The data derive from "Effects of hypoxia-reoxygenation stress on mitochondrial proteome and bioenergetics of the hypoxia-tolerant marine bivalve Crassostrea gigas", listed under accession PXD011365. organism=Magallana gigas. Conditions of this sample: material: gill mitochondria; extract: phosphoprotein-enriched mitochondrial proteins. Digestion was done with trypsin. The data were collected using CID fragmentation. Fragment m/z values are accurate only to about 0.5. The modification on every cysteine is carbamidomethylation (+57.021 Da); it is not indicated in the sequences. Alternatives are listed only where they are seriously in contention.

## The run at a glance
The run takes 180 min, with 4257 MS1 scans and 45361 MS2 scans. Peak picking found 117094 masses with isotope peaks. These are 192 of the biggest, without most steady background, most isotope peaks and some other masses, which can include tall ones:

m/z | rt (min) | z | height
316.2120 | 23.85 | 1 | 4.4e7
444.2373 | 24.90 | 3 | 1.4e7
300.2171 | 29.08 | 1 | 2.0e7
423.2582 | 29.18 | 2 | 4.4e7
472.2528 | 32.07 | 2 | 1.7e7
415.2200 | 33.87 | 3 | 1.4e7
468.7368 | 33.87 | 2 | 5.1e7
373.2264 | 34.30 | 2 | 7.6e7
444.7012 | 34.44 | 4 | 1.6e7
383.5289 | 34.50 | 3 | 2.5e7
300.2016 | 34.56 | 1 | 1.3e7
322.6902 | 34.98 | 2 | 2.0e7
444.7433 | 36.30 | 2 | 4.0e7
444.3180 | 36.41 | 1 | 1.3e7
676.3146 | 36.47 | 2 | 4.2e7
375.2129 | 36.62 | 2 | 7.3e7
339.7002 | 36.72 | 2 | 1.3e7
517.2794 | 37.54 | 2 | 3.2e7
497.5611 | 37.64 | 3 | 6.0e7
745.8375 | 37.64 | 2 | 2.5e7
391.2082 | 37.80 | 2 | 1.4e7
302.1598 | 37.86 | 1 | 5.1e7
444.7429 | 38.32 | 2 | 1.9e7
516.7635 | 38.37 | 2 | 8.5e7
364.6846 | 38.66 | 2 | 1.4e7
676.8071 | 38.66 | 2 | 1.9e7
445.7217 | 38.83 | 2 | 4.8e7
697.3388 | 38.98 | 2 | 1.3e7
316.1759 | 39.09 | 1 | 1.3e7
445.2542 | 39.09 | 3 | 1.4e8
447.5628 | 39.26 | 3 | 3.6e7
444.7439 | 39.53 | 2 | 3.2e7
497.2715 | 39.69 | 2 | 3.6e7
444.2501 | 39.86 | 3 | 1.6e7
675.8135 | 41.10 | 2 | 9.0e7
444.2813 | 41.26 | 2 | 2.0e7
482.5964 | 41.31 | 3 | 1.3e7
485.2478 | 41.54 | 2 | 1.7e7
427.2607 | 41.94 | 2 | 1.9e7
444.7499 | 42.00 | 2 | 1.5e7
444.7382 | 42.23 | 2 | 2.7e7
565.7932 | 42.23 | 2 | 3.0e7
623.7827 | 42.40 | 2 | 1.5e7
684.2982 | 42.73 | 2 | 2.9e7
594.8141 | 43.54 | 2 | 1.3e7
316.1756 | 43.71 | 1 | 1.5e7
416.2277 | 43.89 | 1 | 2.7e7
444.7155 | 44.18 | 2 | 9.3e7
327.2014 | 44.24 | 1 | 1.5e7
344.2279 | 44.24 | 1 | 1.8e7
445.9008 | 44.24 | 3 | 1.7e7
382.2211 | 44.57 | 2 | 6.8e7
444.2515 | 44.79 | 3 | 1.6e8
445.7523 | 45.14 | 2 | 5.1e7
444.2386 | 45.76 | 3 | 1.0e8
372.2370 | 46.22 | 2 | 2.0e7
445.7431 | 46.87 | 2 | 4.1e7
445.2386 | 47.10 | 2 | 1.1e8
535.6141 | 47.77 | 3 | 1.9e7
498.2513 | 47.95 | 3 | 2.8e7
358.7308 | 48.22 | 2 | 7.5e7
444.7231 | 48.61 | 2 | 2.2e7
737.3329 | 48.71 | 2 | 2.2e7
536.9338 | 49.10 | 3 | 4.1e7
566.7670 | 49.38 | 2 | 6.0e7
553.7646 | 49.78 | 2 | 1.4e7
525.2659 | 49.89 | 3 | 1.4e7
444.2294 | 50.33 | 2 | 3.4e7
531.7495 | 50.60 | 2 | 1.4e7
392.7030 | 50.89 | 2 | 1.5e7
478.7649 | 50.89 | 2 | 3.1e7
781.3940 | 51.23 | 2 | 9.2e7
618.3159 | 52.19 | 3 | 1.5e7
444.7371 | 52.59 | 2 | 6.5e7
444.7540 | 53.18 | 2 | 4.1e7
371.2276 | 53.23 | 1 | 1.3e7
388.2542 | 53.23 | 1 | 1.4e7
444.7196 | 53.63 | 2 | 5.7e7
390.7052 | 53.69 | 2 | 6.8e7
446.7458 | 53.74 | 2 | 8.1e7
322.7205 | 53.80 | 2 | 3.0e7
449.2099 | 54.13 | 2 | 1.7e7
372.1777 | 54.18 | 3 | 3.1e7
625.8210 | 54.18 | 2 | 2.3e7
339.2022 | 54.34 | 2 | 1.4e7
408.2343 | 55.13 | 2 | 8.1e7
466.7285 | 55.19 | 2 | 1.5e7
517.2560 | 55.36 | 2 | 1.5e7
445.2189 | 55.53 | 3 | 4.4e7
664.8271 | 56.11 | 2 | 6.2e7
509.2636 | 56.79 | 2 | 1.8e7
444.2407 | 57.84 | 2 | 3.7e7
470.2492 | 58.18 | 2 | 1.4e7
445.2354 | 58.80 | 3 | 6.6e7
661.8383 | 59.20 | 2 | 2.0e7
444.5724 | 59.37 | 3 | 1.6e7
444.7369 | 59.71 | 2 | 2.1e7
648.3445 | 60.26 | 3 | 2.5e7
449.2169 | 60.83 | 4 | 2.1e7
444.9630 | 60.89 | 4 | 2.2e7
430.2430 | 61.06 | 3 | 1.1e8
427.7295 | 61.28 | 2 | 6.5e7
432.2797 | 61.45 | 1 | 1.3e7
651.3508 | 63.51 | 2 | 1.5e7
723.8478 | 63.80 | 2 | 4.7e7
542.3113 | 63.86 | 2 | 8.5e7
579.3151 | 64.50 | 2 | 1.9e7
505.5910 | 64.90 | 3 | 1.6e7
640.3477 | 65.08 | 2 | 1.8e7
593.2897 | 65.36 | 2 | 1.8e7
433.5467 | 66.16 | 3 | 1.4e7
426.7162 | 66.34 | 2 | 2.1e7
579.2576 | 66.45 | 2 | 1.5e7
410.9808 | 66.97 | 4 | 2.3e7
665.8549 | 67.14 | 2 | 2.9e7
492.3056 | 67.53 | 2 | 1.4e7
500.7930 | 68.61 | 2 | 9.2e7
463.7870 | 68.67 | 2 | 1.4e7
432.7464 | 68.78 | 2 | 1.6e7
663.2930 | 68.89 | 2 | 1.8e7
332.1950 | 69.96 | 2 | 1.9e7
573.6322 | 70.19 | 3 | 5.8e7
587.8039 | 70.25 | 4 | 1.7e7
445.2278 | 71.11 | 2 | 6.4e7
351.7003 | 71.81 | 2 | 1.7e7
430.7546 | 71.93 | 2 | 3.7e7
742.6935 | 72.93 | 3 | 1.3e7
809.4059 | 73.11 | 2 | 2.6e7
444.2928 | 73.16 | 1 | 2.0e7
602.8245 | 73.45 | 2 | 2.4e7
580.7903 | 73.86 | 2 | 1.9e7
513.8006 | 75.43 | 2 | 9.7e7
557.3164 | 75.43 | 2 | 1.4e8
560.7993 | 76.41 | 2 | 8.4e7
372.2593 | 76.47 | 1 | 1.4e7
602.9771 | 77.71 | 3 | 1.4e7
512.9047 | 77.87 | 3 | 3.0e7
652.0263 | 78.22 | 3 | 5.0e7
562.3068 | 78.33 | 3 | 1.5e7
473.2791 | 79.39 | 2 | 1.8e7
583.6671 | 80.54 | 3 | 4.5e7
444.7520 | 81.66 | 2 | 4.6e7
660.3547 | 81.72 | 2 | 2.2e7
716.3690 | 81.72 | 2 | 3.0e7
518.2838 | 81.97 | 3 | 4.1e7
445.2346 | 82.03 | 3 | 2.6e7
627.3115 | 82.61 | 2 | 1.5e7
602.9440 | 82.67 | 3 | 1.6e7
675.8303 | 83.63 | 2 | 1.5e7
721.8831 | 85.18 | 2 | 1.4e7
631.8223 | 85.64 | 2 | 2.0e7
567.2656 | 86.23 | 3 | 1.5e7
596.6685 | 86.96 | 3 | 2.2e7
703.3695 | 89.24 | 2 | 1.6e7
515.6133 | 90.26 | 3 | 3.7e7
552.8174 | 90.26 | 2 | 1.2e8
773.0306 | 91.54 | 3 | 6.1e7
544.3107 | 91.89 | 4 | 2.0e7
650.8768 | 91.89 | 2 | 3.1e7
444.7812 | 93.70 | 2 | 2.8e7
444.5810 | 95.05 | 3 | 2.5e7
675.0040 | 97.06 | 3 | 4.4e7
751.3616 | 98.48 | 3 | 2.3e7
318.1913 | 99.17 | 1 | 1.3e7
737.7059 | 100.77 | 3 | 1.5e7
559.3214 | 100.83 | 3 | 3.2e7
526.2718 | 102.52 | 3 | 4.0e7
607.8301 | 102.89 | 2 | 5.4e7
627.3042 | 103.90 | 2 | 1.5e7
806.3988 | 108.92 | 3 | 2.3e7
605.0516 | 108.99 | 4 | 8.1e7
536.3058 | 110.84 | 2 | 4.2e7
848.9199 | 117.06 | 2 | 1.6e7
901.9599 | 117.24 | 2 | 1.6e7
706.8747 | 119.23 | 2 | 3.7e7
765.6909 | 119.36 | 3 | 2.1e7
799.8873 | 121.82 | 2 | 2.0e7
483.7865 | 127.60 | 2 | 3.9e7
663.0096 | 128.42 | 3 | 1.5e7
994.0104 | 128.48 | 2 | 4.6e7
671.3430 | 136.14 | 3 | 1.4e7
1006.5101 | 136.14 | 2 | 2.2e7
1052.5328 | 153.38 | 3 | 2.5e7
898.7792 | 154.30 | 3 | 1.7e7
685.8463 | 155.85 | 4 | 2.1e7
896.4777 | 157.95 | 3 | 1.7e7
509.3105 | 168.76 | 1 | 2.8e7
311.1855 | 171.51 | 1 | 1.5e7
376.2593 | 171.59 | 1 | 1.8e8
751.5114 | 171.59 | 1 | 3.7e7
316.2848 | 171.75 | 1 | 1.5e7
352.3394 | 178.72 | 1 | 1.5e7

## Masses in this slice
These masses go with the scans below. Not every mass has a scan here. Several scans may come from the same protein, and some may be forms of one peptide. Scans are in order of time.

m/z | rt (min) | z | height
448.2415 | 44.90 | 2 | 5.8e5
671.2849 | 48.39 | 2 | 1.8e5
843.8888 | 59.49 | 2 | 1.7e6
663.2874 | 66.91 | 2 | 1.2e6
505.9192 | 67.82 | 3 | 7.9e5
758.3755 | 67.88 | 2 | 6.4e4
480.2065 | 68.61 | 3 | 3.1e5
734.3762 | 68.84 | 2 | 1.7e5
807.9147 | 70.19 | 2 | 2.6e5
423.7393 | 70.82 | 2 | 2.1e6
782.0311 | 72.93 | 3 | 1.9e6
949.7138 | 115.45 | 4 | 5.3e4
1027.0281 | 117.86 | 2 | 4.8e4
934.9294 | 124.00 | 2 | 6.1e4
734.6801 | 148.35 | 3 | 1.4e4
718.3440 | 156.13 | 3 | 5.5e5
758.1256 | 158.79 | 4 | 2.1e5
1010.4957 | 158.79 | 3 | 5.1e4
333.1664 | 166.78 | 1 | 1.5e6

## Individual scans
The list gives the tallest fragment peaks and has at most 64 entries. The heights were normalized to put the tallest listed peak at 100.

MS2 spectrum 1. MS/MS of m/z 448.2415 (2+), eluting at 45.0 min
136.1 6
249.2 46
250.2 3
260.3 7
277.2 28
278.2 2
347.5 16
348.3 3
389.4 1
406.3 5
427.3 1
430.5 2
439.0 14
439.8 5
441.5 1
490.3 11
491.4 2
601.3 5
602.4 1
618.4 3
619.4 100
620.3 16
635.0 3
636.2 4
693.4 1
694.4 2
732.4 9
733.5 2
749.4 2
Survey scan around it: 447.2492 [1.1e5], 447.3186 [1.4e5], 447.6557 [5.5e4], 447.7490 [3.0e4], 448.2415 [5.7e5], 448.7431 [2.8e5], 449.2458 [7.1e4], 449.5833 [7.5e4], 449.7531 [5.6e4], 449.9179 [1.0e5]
Ion assignments:
mz,ion
260.3,y2 +IK
490.3,y4 +TE
619.4,y5 +E
732.4,y6 +L
277.2,b2 +YL
406.3,b3 +E
636.2,b5 +TE
749.4,b6 +I
601.3,y5-H2O
618.4,b5-H2O
249.2,a2
439.0,parent-H2O++
491.4,y4 isotope
620.3,y5 isotope
733.5,y6 isotope
Sequences that fit:
1. YLETEIK, near certain, 99%
From: Complement component 1 Q subcomponent-binding protein, mitochondrial (A0A8W8KW40, Magallana gigas)

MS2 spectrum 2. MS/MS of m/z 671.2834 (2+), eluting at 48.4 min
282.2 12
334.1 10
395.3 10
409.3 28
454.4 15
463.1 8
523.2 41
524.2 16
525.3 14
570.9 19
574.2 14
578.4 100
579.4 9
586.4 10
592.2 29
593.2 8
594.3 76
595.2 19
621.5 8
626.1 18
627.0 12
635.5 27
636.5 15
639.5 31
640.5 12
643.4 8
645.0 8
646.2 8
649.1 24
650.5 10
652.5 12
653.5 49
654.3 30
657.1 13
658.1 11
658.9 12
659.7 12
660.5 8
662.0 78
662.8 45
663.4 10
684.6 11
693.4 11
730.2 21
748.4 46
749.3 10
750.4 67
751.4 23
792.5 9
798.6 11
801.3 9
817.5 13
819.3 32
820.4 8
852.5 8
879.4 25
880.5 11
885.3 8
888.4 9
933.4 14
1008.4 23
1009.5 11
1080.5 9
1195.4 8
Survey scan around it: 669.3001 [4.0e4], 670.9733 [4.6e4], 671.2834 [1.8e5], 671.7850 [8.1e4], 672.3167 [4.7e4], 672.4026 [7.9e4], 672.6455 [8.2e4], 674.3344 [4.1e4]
Ion assignments:
mz,ion
409.3,y3 +FDK
523.2,y4 +N
594.3,y5 +A
693.4,y6 +V
750.4,y7 +G
879.4,y8 +E
1008.4,y9 +E
578.4,y10++ +M[Oxidation]
334.1,b3 +GEM[Oxidation]
463.1,b4 +E
592.2,b5 +E
649.1,b6 +G
748.4,b7 +V
819.3,b8 +A
933.4,b9 +N
1080.5,b10 +F
1195.4,b11 +D
574.2,b5-H2O
730.2,b7-H2O
801.3,b8-H2O
662.0,parent-H2O++
524.2,y4 isotope
593.2,b5 isotope
595.2,y5 isotope
749.3,b7 isotope
751.4,y7 isotope
820.4,b8 isotope
880.5,y8 isotope
1009.5,y9 isotope
Sequences that fit:
1. GEM[Oxidation]EEGVANFDK, near certain, 99%
From: Complement component 1 Q subcomponent-binding protein, mitochondrial (A0A8W8KW40, Magallana gigas)

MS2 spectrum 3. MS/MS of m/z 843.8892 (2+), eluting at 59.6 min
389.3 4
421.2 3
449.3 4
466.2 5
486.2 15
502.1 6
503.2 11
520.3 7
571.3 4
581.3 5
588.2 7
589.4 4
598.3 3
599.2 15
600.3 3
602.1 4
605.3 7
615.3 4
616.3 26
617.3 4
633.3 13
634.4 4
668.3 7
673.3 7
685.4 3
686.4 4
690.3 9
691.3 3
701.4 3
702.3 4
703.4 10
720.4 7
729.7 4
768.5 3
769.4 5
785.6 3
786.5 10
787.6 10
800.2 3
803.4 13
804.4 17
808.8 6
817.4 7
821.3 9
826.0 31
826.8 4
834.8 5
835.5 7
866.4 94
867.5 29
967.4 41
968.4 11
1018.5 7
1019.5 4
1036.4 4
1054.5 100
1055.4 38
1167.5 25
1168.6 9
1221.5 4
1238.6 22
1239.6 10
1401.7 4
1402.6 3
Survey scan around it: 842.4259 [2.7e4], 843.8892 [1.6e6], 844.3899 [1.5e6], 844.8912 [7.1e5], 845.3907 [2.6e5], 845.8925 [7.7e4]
Ion assignments:
mz,ion
466.2,y3 +QYR
581.3,y4 +D
668.3,y5 +S
769.4,y6 +T
866.4,y7 +P
967.4,y8 +T
1054.5,y9 +S
1167.5,y10 +I
1238.6,y11 +A
1401.7,y12 +Y
701.4,y12++
520.3,b5
633.3,b6 +I
720.4,b7 +S
821.3,b8 +T
1221.5,b12
1036.4,y9-H2O
502.1,b5-H2O
503.2,b5-NH3
615.3,b6-H2O
616.3,b6-NH3
702.3,b7-H2O
703.4,b7-NH3
803.4,b8-H2O
804.4,b8-NH3
421.2,a4
605.3,a6
834.8,parent-H2O++
617.3,b6-NH3 isotope
634.4,b6 isotope
867.5,y7 isotope
968.4,y8 isotope
1055.4,y9 isotope
1168.6,y10 isotope
1239.6,y11 isotope
1402.6,y12 isotope
Sequences that fit:
1. NNGYAISTPTSDQYR, near certain, 99%
From: 2-oxoisovalerate dehydrogenase subunit alpha (CGI_10024793, K1S4J4, Magallana gigas)

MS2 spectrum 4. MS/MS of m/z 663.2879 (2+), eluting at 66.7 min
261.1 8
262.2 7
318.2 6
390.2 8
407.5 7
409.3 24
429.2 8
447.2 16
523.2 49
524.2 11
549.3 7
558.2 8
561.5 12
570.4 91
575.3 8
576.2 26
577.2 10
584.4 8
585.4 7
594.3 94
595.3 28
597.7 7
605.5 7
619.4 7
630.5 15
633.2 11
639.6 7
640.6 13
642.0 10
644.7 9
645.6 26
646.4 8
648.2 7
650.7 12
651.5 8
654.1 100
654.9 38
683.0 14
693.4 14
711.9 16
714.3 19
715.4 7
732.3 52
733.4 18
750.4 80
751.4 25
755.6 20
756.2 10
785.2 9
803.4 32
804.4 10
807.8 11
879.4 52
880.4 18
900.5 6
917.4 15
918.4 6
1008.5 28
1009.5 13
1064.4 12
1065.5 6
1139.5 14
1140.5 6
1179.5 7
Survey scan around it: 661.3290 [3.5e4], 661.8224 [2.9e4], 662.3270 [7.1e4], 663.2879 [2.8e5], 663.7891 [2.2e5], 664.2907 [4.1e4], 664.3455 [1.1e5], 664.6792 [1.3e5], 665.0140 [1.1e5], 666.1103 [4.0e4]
Relative to scan 2, the neutral mass is about 15.99 Da lighter. Recurring here: that scan's y3, y4, y5, y6, y7, y8 and y9. Moved by the same mass: scan 2's b3 to 318.2, b4 to 447.2, b5 to 576.2, b6 to 633.2, b7 to 732.3.
Ion assignments:
mz,ion
409.3,y3 +FDK
523.2,y4 +N
594.3,y5 +A
693.4,y6 +V
750.4,y7 +G
879.4,y8 +E
1008.5,y9 +E
1139.5,y10 +M
570.4,y10++
318.2,b3 +GEM
447.2,b4 +E
576.2,b5 +E
633.2,b6 +G
732.3,b7 +V
803.4,b8 +A
917.4,b9 +N
1064.4,b10 +F
1179.5,b11 +D
429.2,b4-H2O
558.2,b5-H2O
714.3,b7-H2O
900.5,b9-NH3
654.1,parent-H2O++
524.2,y4 isotope
577.2,b5 isotope
595.3,y5 isotope
715.4,b7-H2O isotope
751.4,y7 isotope
804.4,b8 isotope
880.4,y8 isotope
918.4,b9 isotope
1009.5,y9 isotope
1065.5,b10 isotope
1140.5,y10 isotope
Sequences that fit:
1. GEMEEGVANFDK, near certain, 99%
From: Complement component 1 Q subcomponent-binding protein, mitochondrial (A0A8W8KW40, Magallana gigas)

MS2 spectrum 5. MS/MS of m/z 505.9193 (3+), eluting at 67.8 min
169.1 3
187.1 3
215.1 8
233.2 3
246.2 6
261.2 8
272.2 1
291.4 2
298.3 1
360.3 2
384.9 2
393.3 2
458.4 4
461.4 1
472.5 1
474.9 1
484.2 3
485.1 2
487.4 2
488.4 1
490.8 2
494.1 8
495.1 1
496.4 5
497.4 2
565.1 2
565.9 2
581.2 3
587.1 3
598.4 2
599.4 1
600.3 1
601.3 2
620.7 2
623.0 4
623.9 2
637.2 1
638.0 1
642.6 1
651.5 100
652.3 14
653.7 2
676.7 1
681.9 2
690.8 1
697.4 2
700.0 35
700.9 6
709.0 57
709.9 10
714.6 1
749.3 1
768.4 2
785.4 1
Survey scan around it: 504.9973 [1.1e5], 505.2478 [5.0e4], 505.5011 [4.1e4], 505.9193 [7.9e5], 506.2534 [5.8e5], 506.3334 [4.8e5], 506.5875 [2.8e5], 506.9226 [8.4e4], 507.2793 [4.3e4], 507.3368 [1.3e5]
Ion assignments:
mz,ion
598.4,y5
384.9,y7++ +AV
458.4,y8++ +F
623.0,y11++ +N[Deamidated]DV
651.5,y12++ +G
709.0,y13++ +D
215.1,b2 +VD
700.0,y13-H2O++
484.2,b5-H2O
187.1,a2
Sequences that fit:
1. VDGN[Deamidated]DVFAVHNVTK, very likely, 90%
From: 2-oxoisovalerate dehydrogenase subunit alpha (CGI_10024793, K1S4J4, Magallana gigas)

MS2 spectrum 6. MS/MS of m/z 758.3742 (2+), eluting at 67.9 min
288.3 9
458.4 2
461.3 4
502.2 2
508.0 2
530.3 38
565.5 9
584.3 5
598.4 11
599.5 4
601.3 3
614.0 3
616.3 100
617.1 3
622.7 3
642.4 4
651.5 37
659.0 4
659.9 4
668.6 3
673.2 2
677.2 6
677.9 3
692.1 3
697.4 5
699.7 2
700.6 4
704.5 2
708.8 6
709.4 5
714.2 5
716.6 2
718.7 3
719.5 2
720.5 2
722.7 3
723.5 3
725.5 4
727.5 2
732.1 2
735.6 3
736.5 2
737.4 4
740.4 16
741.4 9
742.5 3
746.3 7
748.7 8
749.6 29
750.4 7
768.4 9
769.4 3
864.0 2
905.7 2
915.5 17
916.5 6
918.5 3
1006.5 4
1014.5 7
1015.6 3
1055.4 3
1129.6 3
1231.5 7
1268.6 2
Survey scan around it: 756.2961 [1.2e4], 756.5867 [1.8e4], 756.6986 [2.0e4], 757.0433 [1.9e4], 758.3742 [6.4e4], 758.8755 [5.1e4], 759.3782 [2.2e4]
Ion assignments:
mz,ion
461.3,y4
598.4,y5 +H
697.4,y6 +V
768.4,y7 +A
915.5,y8 +F
1014.5,y9 +V
1129.6,y10 +D
565.5,y10++
651.5,y12++ +GN[Deamidated]
502.2,b5
601.3,b6 +V
918.5,b9 +FAV
1055.4,b10 +H
1268.6,b12 +NV
584.3,b6-NH3
749.6,parent-H2O++
599.5,y5 isotope
769.4,y7 isotope
916.5,y8 isotope
1015.6,y9 isotope
Sequences that fit:
1. VDGN[Deamidated]DVFAVHNVTK, near certain, 98%
From: 2-oxoisovalerate dehydrogenase subunit alpha (CGI_10024793, K1S4J4, Magallana gigas)

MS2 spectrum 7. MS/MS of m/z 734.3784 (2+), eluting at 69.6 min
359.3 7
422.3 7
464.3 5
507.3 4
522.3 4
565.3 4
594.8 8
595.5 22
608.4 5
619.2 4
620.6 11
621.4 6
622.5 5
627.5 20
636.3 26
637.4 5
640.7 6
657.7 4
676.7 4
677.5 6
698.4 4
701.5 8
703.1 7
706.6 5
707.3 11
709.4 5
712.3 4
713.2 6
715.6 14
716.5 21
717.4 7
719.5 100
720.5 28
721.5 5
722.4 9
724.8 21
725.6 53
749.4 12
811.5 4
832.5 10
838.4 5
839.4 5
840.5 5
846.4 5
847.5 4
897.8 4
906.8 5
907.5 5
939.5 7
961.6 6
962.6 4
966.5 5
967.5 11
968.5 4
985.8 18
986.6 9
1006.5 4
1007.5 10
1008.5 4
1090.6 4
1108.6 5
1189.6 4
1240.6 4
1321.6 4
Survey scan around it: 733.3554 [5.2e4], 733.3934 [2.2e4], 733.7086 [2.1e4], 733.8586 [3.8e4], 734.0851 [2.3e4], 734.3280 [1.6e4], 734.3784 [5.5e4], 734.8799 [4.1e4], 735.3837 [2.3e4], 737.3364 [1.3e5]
Ion assignments:
mz,ion
719.5,y6
832.5,y7 +I
961.6,y8 +E
1090.6,y9 +E
627.5,y10++ +Y
636.3,b5
749.4,b6 +I
846.4,b7 +P
1321.6,b11
608.4,a5
725.6,parent-H2O++
637.4,b5 isotope
720.5,y6 isotope
962.6,y8 isotope
Sequences that fit:
1. DVYEEIPPHLQK, near certain, 99%
From: 2-oxoisovalerate dehydrogenase subunit alpha (CGI_10024793, K1S4J4, Magallana gigas)

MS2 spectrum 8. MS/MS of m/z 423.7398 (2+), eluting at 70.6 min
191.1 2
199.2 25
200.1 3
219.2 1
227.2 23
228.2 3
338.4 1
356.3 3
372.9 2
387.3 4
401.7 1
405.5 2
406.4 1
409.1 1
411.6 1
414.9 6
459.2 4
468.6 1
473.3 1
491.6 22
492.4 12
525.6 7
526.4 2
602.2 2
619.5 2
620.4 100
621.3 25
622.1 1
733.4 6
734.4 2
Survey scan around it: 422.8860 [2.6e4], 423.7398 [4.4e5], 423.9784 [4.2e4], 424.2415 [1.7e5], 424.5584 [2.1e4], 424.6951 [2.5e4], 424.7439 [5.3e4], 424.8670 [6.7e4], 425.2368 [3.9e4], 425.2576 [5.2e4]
Ion assignments:
mz,ion
620.4,y5
733.4,y6 +L
227.2,b2 +LL
356.3,b3 +E
199.2,a2
414.9,parent-H2O++
621.3,y5 isotope
734.4,y6 isotope
Sequences that fit:
1. LLEGWTK, likely, 70%
From: Complement component 1 Q subcomponent-binding protein, mitochondrial (A0A8W8KW40, Magallana gigas), if the peptide is right

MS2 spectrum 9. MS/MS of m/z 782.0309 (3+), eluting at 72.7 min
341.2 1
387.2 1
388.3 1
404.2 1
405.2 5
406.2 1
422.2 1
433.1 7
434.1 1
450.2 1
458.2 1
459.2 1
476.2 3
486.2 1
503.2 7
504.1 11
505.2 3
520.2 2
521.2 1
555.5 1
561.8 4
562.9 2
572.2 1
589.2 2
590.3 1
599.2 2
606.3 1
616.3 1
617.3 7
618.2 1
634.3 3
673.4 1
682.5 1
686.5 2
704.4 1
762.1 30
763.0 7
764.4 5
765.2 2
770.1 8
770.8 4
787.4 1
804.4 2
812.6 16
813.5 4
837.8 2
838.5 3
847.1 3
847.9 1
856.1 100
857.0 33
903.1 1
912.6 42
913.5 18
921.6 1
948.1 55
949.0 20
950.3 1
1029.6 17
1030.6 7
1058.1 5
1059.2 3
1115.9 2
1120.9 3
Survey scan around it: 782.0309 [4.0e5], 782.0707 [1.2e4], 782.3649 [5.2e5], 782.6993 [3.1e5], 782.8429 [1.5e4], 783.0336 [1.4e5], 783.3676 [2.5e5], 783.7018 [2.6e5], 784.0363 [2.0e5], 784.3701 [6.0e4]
Ion assignments:
mz,ion
561.8,y10++
476.2,y13+++ +TSD
762.1,y14++ +P
812.6,y15++ +T
856.1,y16++ +S
912.6,y17++ +I
948.1,y18++ +A
1029.6,y19++ +Y
1058.1,y20++ +G
634.3,b6
433.1,b4-NH3
504.1,b5-NH3
617.3,b6-NH3
434.1,b4-NH3 isotope
505.2,b5-NH3 isotope
618.2,b6-NH3 isotope
Sequences that fit:
1. NN[Deamidated]GYAISTPTSDQYRGDGIASR, very likely, 95%
From: 2-oxoisovalerate dehydrogenase subunit alpha (CGI_10024793, K1S4J4, Magallana gigas)

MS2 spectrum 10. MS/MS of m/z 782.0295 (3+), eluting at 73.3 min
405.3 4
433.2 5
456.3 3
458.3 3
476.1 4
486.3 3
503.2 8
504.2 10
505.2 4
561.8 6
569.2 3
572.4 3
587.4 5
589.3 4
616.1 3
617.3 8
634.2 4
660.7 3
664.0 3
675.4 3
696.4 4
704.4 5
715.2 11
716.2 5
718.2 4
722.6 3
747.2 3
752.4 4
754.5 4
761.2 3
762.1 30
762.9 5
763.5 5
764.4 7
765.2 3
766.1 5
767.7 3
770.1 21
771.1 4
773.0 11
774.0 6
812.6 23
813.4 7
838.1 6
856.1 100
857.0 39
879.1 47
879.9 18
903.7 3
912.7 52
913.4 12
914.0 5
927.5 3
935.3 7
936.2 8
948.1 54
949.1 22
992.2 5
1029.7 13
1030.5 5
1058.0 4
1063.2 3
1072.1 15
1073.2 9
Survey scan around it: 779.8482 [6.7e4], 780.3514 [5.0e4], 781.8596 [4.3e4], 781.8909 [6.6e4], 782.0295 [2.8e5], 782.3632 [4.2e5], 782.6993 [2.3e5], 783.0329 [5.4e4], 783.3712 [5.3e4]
Same precursor as scan 9. Shared peaks include scan 9's b6, y14++, y15++, y16++, y17++, y18++, y19++ and y20++.
Ion assignments:
mz,ion
503.2,y5
675.4,y7 +GD
762.1,y14++
812.6,y15++ +T
856.1,y16++ +S
912.7,y17++ +I
948.1,y18++ +A
1029.7,y19++ +Y
1058.0,y20++ +G
634.2,b6
504.2,b5-NH3
617.3,b6-NH3
505.2,b5-NH3 isotope
Sequences that fit:
1. NN[Deamidated]GYAISTPTSDQYRGDGIASR, very likely, 85%
From: 2-oxoisovalerate dehydrogenase subunit alpha (CGI_10024793, K1S4J4, Magallana gigas)

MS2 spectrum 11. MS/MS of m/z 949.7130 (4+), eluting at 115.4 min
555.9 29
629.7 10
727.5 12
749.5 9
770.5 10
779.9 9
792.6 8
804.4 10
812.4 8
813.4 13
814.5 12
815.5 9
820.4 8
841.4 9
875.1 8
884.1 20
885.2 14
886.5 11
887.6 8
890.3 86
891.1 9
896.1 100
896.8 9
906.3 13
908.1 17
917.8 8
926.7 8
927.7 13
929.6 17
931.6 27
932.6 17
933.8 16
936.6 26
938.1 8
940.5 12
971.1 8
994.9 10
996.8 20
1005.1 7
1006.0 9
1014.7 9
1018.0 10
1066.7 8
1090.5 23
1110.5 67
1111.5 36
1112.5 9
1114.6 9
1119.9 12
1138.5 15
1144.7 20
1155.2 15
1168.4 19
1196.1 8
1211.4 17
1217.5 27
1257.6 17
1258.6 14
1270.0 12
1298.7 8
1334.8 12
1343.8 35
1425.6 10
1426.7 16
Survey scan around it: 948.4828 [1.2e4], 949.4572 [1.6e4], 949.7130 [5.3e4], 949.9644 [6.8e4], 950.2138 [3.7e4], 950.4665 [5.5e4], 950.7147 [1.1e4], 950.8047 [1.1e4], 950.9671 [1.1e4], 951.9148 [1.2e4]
Ion assignments:
mz,ion
727.5,y7
1110.5,y11
555.9,y11++
1257.6,y12 +M[Oxidation]
813.4,b7
820.4,b14++
1014.7,b18++
1155.2,b21++ +PLA
896.1,b24+++ +TQM[Oxidation]
927.7,b16++ or y18++
1270.0,y24++ or b23++
1111.5,y11 isotope
1258.6,y12 isotope
Sequences that fit:
1. QMPVHYGSQDLHFVTISSPLATQM[Oxidation]PQASGAAYAFK with an M+1 precursor, likely, 80%
From: 2-oxoisovalerate dehydrogenase subunit alpha (CGI_10024793, K1S4J4, Magallana gigas), if the peptide is right

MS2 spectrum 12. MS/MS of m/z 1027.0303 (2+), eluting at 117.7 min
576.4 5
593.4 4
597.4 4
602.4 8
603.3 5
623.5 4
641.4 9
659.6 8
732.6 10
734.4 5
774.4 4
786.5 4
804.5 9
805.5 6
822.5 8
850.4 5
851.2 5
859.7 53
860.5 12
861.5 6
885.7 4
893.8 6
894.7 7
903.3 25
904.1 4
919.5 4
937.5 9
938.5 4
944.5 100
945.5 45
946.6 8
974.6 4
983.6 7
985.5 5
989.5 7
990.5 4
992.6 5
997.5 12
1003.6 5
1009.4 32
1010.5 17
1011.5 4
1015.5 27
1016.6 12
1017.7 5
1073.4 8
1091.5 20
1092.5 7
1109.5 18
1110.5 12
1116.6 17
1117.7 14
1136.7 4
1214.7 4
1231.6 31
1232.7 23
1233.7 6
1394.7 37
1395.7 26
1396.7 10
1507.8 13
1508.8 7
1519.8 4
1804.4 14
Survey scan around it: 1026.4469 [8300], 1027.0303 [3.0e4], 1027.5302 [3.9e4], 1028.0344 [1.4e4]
Ion assignments:
mz,ion
732.6,y7
944.5,y9 +PD
1015.5,y10 +A
1116.6,y11 +T
1231.6,y12 +D
1394.7,y13 +Y
1507.8,y14 +L
859.7,y16++ +PL
903.3,y17++ +S
659.6,b6
822.5,b7 +Y
937.5,b8 +D
1109.5,b10 +TA
997.5,y10-H2O
1214.7,y12-NH3
850.4,y16-H2O++
641.4,b6-H2O
804.5,b7-H2O
919.5,b8-H2O
1091.5,b10-H2O
938.5,b8 isotope
945.5,y9 isotope
1016.6,y10 isotope
1092.5,b10-H2O isotope
1110.5,b10 isotope
1117.7,y11 isotope
1232.7,y12 isotope
1395.7,y13 isotope
1508.8,y14 isotope
Sequences that fit:
1. FTSPLLYDTAPDGSSQLLK, near certain, 99%
From: Uncharacterized protein (A0A8W8IUG7, Magallana gigas)

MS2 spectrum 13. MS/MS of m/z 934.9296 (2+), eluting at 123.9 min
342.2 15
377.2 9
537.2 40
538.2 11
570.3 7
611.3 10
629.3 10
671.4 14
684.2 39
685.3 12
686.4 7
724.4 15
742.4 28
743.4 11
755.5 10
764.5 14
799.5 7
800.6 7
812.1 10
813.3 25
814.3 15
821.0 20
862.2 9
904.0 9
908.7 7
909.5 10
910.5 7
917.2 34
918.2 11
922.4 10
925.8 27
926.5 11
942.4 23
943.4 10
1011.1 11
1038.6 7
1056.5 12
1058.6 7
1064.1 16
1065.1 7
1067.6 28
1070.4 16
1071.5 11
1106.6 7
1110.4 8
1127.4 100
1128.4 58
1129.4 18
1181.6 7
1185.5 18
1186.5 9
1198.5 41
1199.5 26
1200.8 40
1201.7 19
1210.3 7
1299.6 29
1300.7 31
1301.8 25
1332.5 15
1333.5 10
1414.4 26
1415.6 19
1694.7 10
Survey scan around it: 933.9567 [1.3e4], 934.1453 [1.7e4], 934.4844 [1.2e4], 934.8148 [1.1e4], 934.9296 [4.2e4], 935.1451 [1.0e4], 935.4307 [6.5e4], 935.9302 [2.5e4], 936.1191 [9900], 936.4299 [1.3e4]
Ion assignments:
mz,ion
377.2,y3 +AMR
537.2,y4 +C
684.2,y5 +F
813.3,y6 +E
942.4,y7 +E
1070.4,y8 +Q
1127.4,y9 +G
1198.5,y10 +A
1299.6,y11 +T
1414.4,y12 +D
764.5,y13++ +L
821.0,y14++ +I
342.2,b3 +LDI
570.3,b5 +LD
671.4,b6 +T
742.4,b7 +A
799.5,b8 +G
1056.5,b10 +QE
1185.5,b11 +E
1332.5,b12 +F
1694.7,b15 +CAM
1110.4,y9-NH3
1181.6,y10-NH3
724.4,b7-H2O
1038.6,b10-H2O
925.8,parent-H2O++
538.2,y4 isotope
685.3,y5 isotope
743.4,b7 isotope
814.3,y6 isotope
943.4,y7 isotope
1071.5,y8 isotope
1128.4,y9 isotope
1186.5,b11 isotope
1199.5,y10 isotope
1333.5,b12 isotope
1415.6,y12 isotope
Sequences that fit:
1. LDILDTAGQEEFCAMR, near certain, 99%
From: Ras-related protein R-Ras2 (A0A8W8JD89, Magallana gigas)

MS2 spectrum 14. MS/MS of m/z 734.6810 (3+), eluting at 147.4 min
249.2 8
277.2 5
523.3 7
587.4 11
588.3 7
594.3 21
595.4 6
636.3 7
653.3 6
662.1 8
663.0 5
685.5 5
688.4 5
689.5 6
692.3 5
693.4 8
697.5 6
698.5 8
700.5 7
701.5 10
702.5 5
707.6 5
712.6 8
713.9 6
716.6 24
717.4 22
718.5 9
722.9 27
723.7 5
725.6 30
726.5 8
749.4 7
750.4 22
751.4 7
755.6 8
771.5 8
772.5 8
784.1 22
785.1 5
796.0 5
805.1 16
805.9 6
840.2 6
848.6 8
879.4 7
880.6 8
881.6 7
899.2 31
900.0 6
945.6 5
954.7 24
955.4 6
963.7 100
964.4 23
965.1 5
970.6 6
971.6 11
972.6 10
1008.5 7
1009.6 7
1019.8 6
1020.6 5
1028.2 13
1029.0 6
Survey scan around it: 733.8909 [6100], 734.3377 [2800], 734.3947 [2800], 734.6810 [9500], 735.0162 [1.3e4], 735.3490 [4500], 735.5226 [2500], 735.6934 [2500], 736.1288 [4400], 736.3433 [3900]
Compared with scan 4, the neutral mass is about 876.46 Da heavier. Recurring here: that scan's y5, y6, y7, y8 and y9.
Ion assignments:
mz,ion
594.3,y5
693.4,y6 +V
750.4,y7 +G
879.4,y8 +E
1008.5,y9 +E
784.1,y14++
848.6,y15++ +E
899.2,y16++ +T
963.7,y17++ +E
277.2,b2 +YL
636.3,b5 +ETE
749.4,b6 +I
755.6,b13++
805.1,b14++ +V
954.7,y17-H2O++
249.2,a2
595.4,y5 isotope
751.4,y7 isotope
Sequences that fit:
1. YLETEIKGEMEEGVANFDK, near certain, 99%
From: Complement component 1 Q subcomponent-binding protein, mitochondrial (A0A8W8KW40, Magallana gigas)

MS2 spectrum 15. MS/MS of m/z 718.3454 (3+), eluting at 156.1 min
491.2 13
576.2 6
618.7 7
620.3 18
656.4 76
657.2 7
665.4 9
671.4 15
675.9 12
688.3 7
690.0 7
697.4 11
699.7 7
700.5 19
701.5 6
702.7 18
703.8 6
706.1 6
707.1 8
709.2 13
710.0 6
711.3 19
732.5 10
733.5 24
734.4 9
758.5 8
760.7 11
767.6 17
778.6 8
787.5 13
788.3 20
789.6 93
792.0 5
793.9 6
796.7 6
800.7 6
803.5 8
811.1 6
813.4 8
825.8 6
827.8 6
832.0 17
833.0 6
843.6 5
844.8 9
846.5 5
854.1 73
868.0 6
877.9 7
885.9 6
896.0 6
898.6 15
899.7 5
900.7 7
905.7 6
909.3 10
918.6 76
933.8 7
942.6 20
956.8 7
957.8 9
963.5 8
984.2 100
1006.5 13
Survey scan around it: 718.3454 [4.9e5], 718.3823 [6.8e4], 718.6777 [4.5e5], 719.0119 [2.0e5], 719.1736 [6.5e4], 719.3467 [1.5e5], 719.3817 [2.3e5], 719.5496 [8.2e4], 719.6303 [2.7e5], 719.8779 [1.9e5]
Compared with scan 4, the neutral mass is about 827.45 Da heavier. The peaks in common include that scan's b5, b7 and b8. Shifted by that mass, divided by the ion's charge: that scan's y10++ to 984.2 (y17++ here).
Ion assignments:
mz,ion
491.2,y4
620.3,y5 +E
733.5,y6 +L
846.5,y7 +L
675.9,y11++
789.6,y14++ +GVA
854.1,y15++ +E
918.6,y16++ +E
984.2,y17++ +M
656.4,y17+++
576.2,b5
732.5,b7 +GV
803.5,b8 +A
767.6,b14++
832.0,b15++ +E
711.3,y12++ or b13++
734.4,y6 isotope
Sequences that fit:
1. GEMEEGVANFDKLLEGWTK, near certain, 99%
From: Complement component 1 Q subcomponent-binding protein, mitochondrial (A0A8W8KW40, Magallana gigas)

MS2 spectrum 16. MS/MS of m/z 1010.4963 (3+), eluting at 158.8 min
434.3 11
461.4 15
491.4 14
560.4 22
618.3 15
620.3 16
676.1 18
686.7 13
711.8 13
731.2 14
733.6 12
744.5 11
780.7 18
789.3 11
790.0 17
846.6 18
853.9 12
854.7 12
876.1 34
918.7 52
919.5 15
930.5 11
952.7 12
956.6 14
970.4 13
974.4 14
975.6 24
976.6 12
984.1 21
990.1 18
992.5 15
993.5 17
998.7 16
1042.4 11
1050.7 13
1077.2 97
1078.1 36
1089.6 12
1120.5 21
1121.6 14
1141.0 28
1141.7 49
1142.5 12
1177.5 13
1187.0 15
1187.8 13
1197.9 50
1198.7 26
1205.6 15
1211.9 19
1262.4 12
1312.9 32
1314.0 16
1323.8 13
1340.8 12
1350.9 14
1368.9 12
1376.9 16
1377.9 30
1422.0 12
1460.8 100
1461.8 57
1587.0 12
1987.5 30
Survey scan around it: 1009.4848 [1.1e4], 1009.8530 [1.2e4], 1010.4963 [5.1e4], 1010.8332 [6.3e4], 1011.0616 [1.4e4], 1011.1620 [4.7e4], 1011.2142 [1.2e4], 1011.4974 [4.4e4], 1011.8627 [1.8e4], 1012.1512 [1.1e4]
Against scan 14, the neutral mass is about 827.45 Da heavier. Moved by the same mass, divided by the ion's charge: that scan's y5 to 1422.0 (y12 here), y14++ to 1197.9 (y21++ here), y15++ to 1262.4 (y22++ here), y16++ to 1312.9 (y23++ here).
Ion assignments:
mz,ion
434.3,y3 +WTK
491.4,y4 +G
620.3,y5 +E
733.6,y6 +L
846.6,y7 +L
974.4,y8 +K
1089.6,y9 +D
1350.9,y11 +NF
676.1,y11++
1422.0,y12 +A
789.3,y14++ +GV
853.9,y15++ +E
984.1,y17++ +ME
1077.2,y19++ +GE
1141.0,y20++ +K
1197.9,y21++ +I
1262.4,y22++ +E
1312.9,y23++ +T
1323.8,b11
1205.6,b21++
618.3,b5-H2O
1177.5,b10-NH3
918.7,y16++ or y24+++
956.6,y8-H2O or y25+++
Sequences that fit:
1. YLETEIKGEMEEGVANFDKLLEGWTK, near certain, 99%
From: Complement component 1 Q subcomponent-binding protein, mitochondrial (A0A8W8KW40, Magallana gigas)

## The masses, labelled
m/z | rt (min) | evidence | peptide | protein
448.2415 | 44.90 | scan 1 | YLETEIK | Complement component 1 Q subcomponent-binding protein, mitochondrial (A0A8W8KW40)
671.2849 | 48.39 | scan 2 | GEM[Oxidation]EEGVANFDK | Complement component 1 Q subcomponent-binding protein, mitochondrial (A0A8W8KW40)
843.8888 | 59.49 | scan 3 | NNGYAISTPTSDQYR | 2-oxoisovalerate dehydrogenase subunit alpha (K1S4J4)
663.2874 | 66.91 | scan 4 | GEMEEGVANFDK | Complement component 1 Q subcomponent-binding protein, mitochondrial (A0A8W8KW40)
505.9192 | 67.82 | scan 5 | VDGN[Deamidated]DVFAVHNVTK | 2-oxoisovalerate dehydrogenase subunit alpha (K1S4J4)
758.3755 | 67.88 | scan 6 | VDGN[Deamidated]DVFAVHNVTK | 2-oxoisovalerate dehydrogenase subunit alpha (K1S4J4)
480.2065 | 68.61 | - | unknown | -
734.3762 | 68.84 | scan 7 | DVYEEIPPHLQK | 2-oxoisovalerate dehydrogenase subunit alpha (K1S4J4)
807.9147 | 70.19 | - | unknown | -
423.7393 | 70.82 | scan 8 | LLEGWTK (uncertain) | Complement component 1 Q subcomponent-binding protein, mitochondrial (A0A8W8KW40), if the peptide is right
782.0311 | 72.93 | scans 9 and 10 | NN[Deamidated]GYAISTPTSDQYRGDGIASR | 2-oxoisovalerate dehydrogenase subunit alpha (K1S4J4)
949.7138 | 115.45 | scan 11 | QMPVHYGSQDLHFVTISSPLATQM[Oxidation]PQASGAAYAFK with an M+1 precursor (uncertain) | 2-oxoisovalerate dehydrogenase subunit alpha (K1S4J4), if the peptide is right
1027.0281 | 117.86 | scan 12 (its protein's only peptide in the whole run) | FTSPLLYDTAPDGSSQLLK | Uncharacterized protein (A0A8W8IUG7) (rests on one peptide)
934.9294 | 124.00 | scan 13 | LDILDTAGQEEFCAMR | Ras-related protein R-Ras2 (A0A8W8JD89)
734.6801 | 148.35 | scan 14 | YLETEIKGEMEEGVANFDK | Complement component 1 Q subcomponent-binding protein, mitochondrial (A0A8W8KW40)
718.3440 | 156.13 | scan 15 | GEMEEGVANFDKLLEGWTK | Complement component 1 Q subcomponent-binding protein, mitochondrial (A0A8W8KW40)
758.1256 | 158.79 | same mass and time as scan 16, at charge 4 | YLETEIKGEMEEGVANFDKLLEGWTK | Complement component 1 Q subcomponent-binding protein, mitochondrial (A0A8W8KW40)
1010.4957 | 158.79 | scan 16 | YLETEIKGEMEEGVANFDKLLEGWTK | Complement component 1 Q subcomponent-binding protein, mitochondrial (A0A8W8KW40)
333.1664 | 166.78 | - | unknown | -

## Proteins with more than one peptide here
- Scans 1, 2, 4, 14, 15 and 16: 5 peptides of Complement component 1 Q subcomponent-binding protein, mitochondrial (A0A8W8KW40, Magallana gigas). These scans cover residues 84-109 of its 268 residues. Scan 8 may belong here too.
- Scans 3, 5, 6, 7, 9 and 10: 4 peptides of 2-oxoisovalerate dehydrogenase subunit alpha (CGI_10024793, K1S4J4, Magallana gigas). These scans cover residues 253-274, 285-298 and 397-408 of its 435 residues. Scan 11 may belong here too.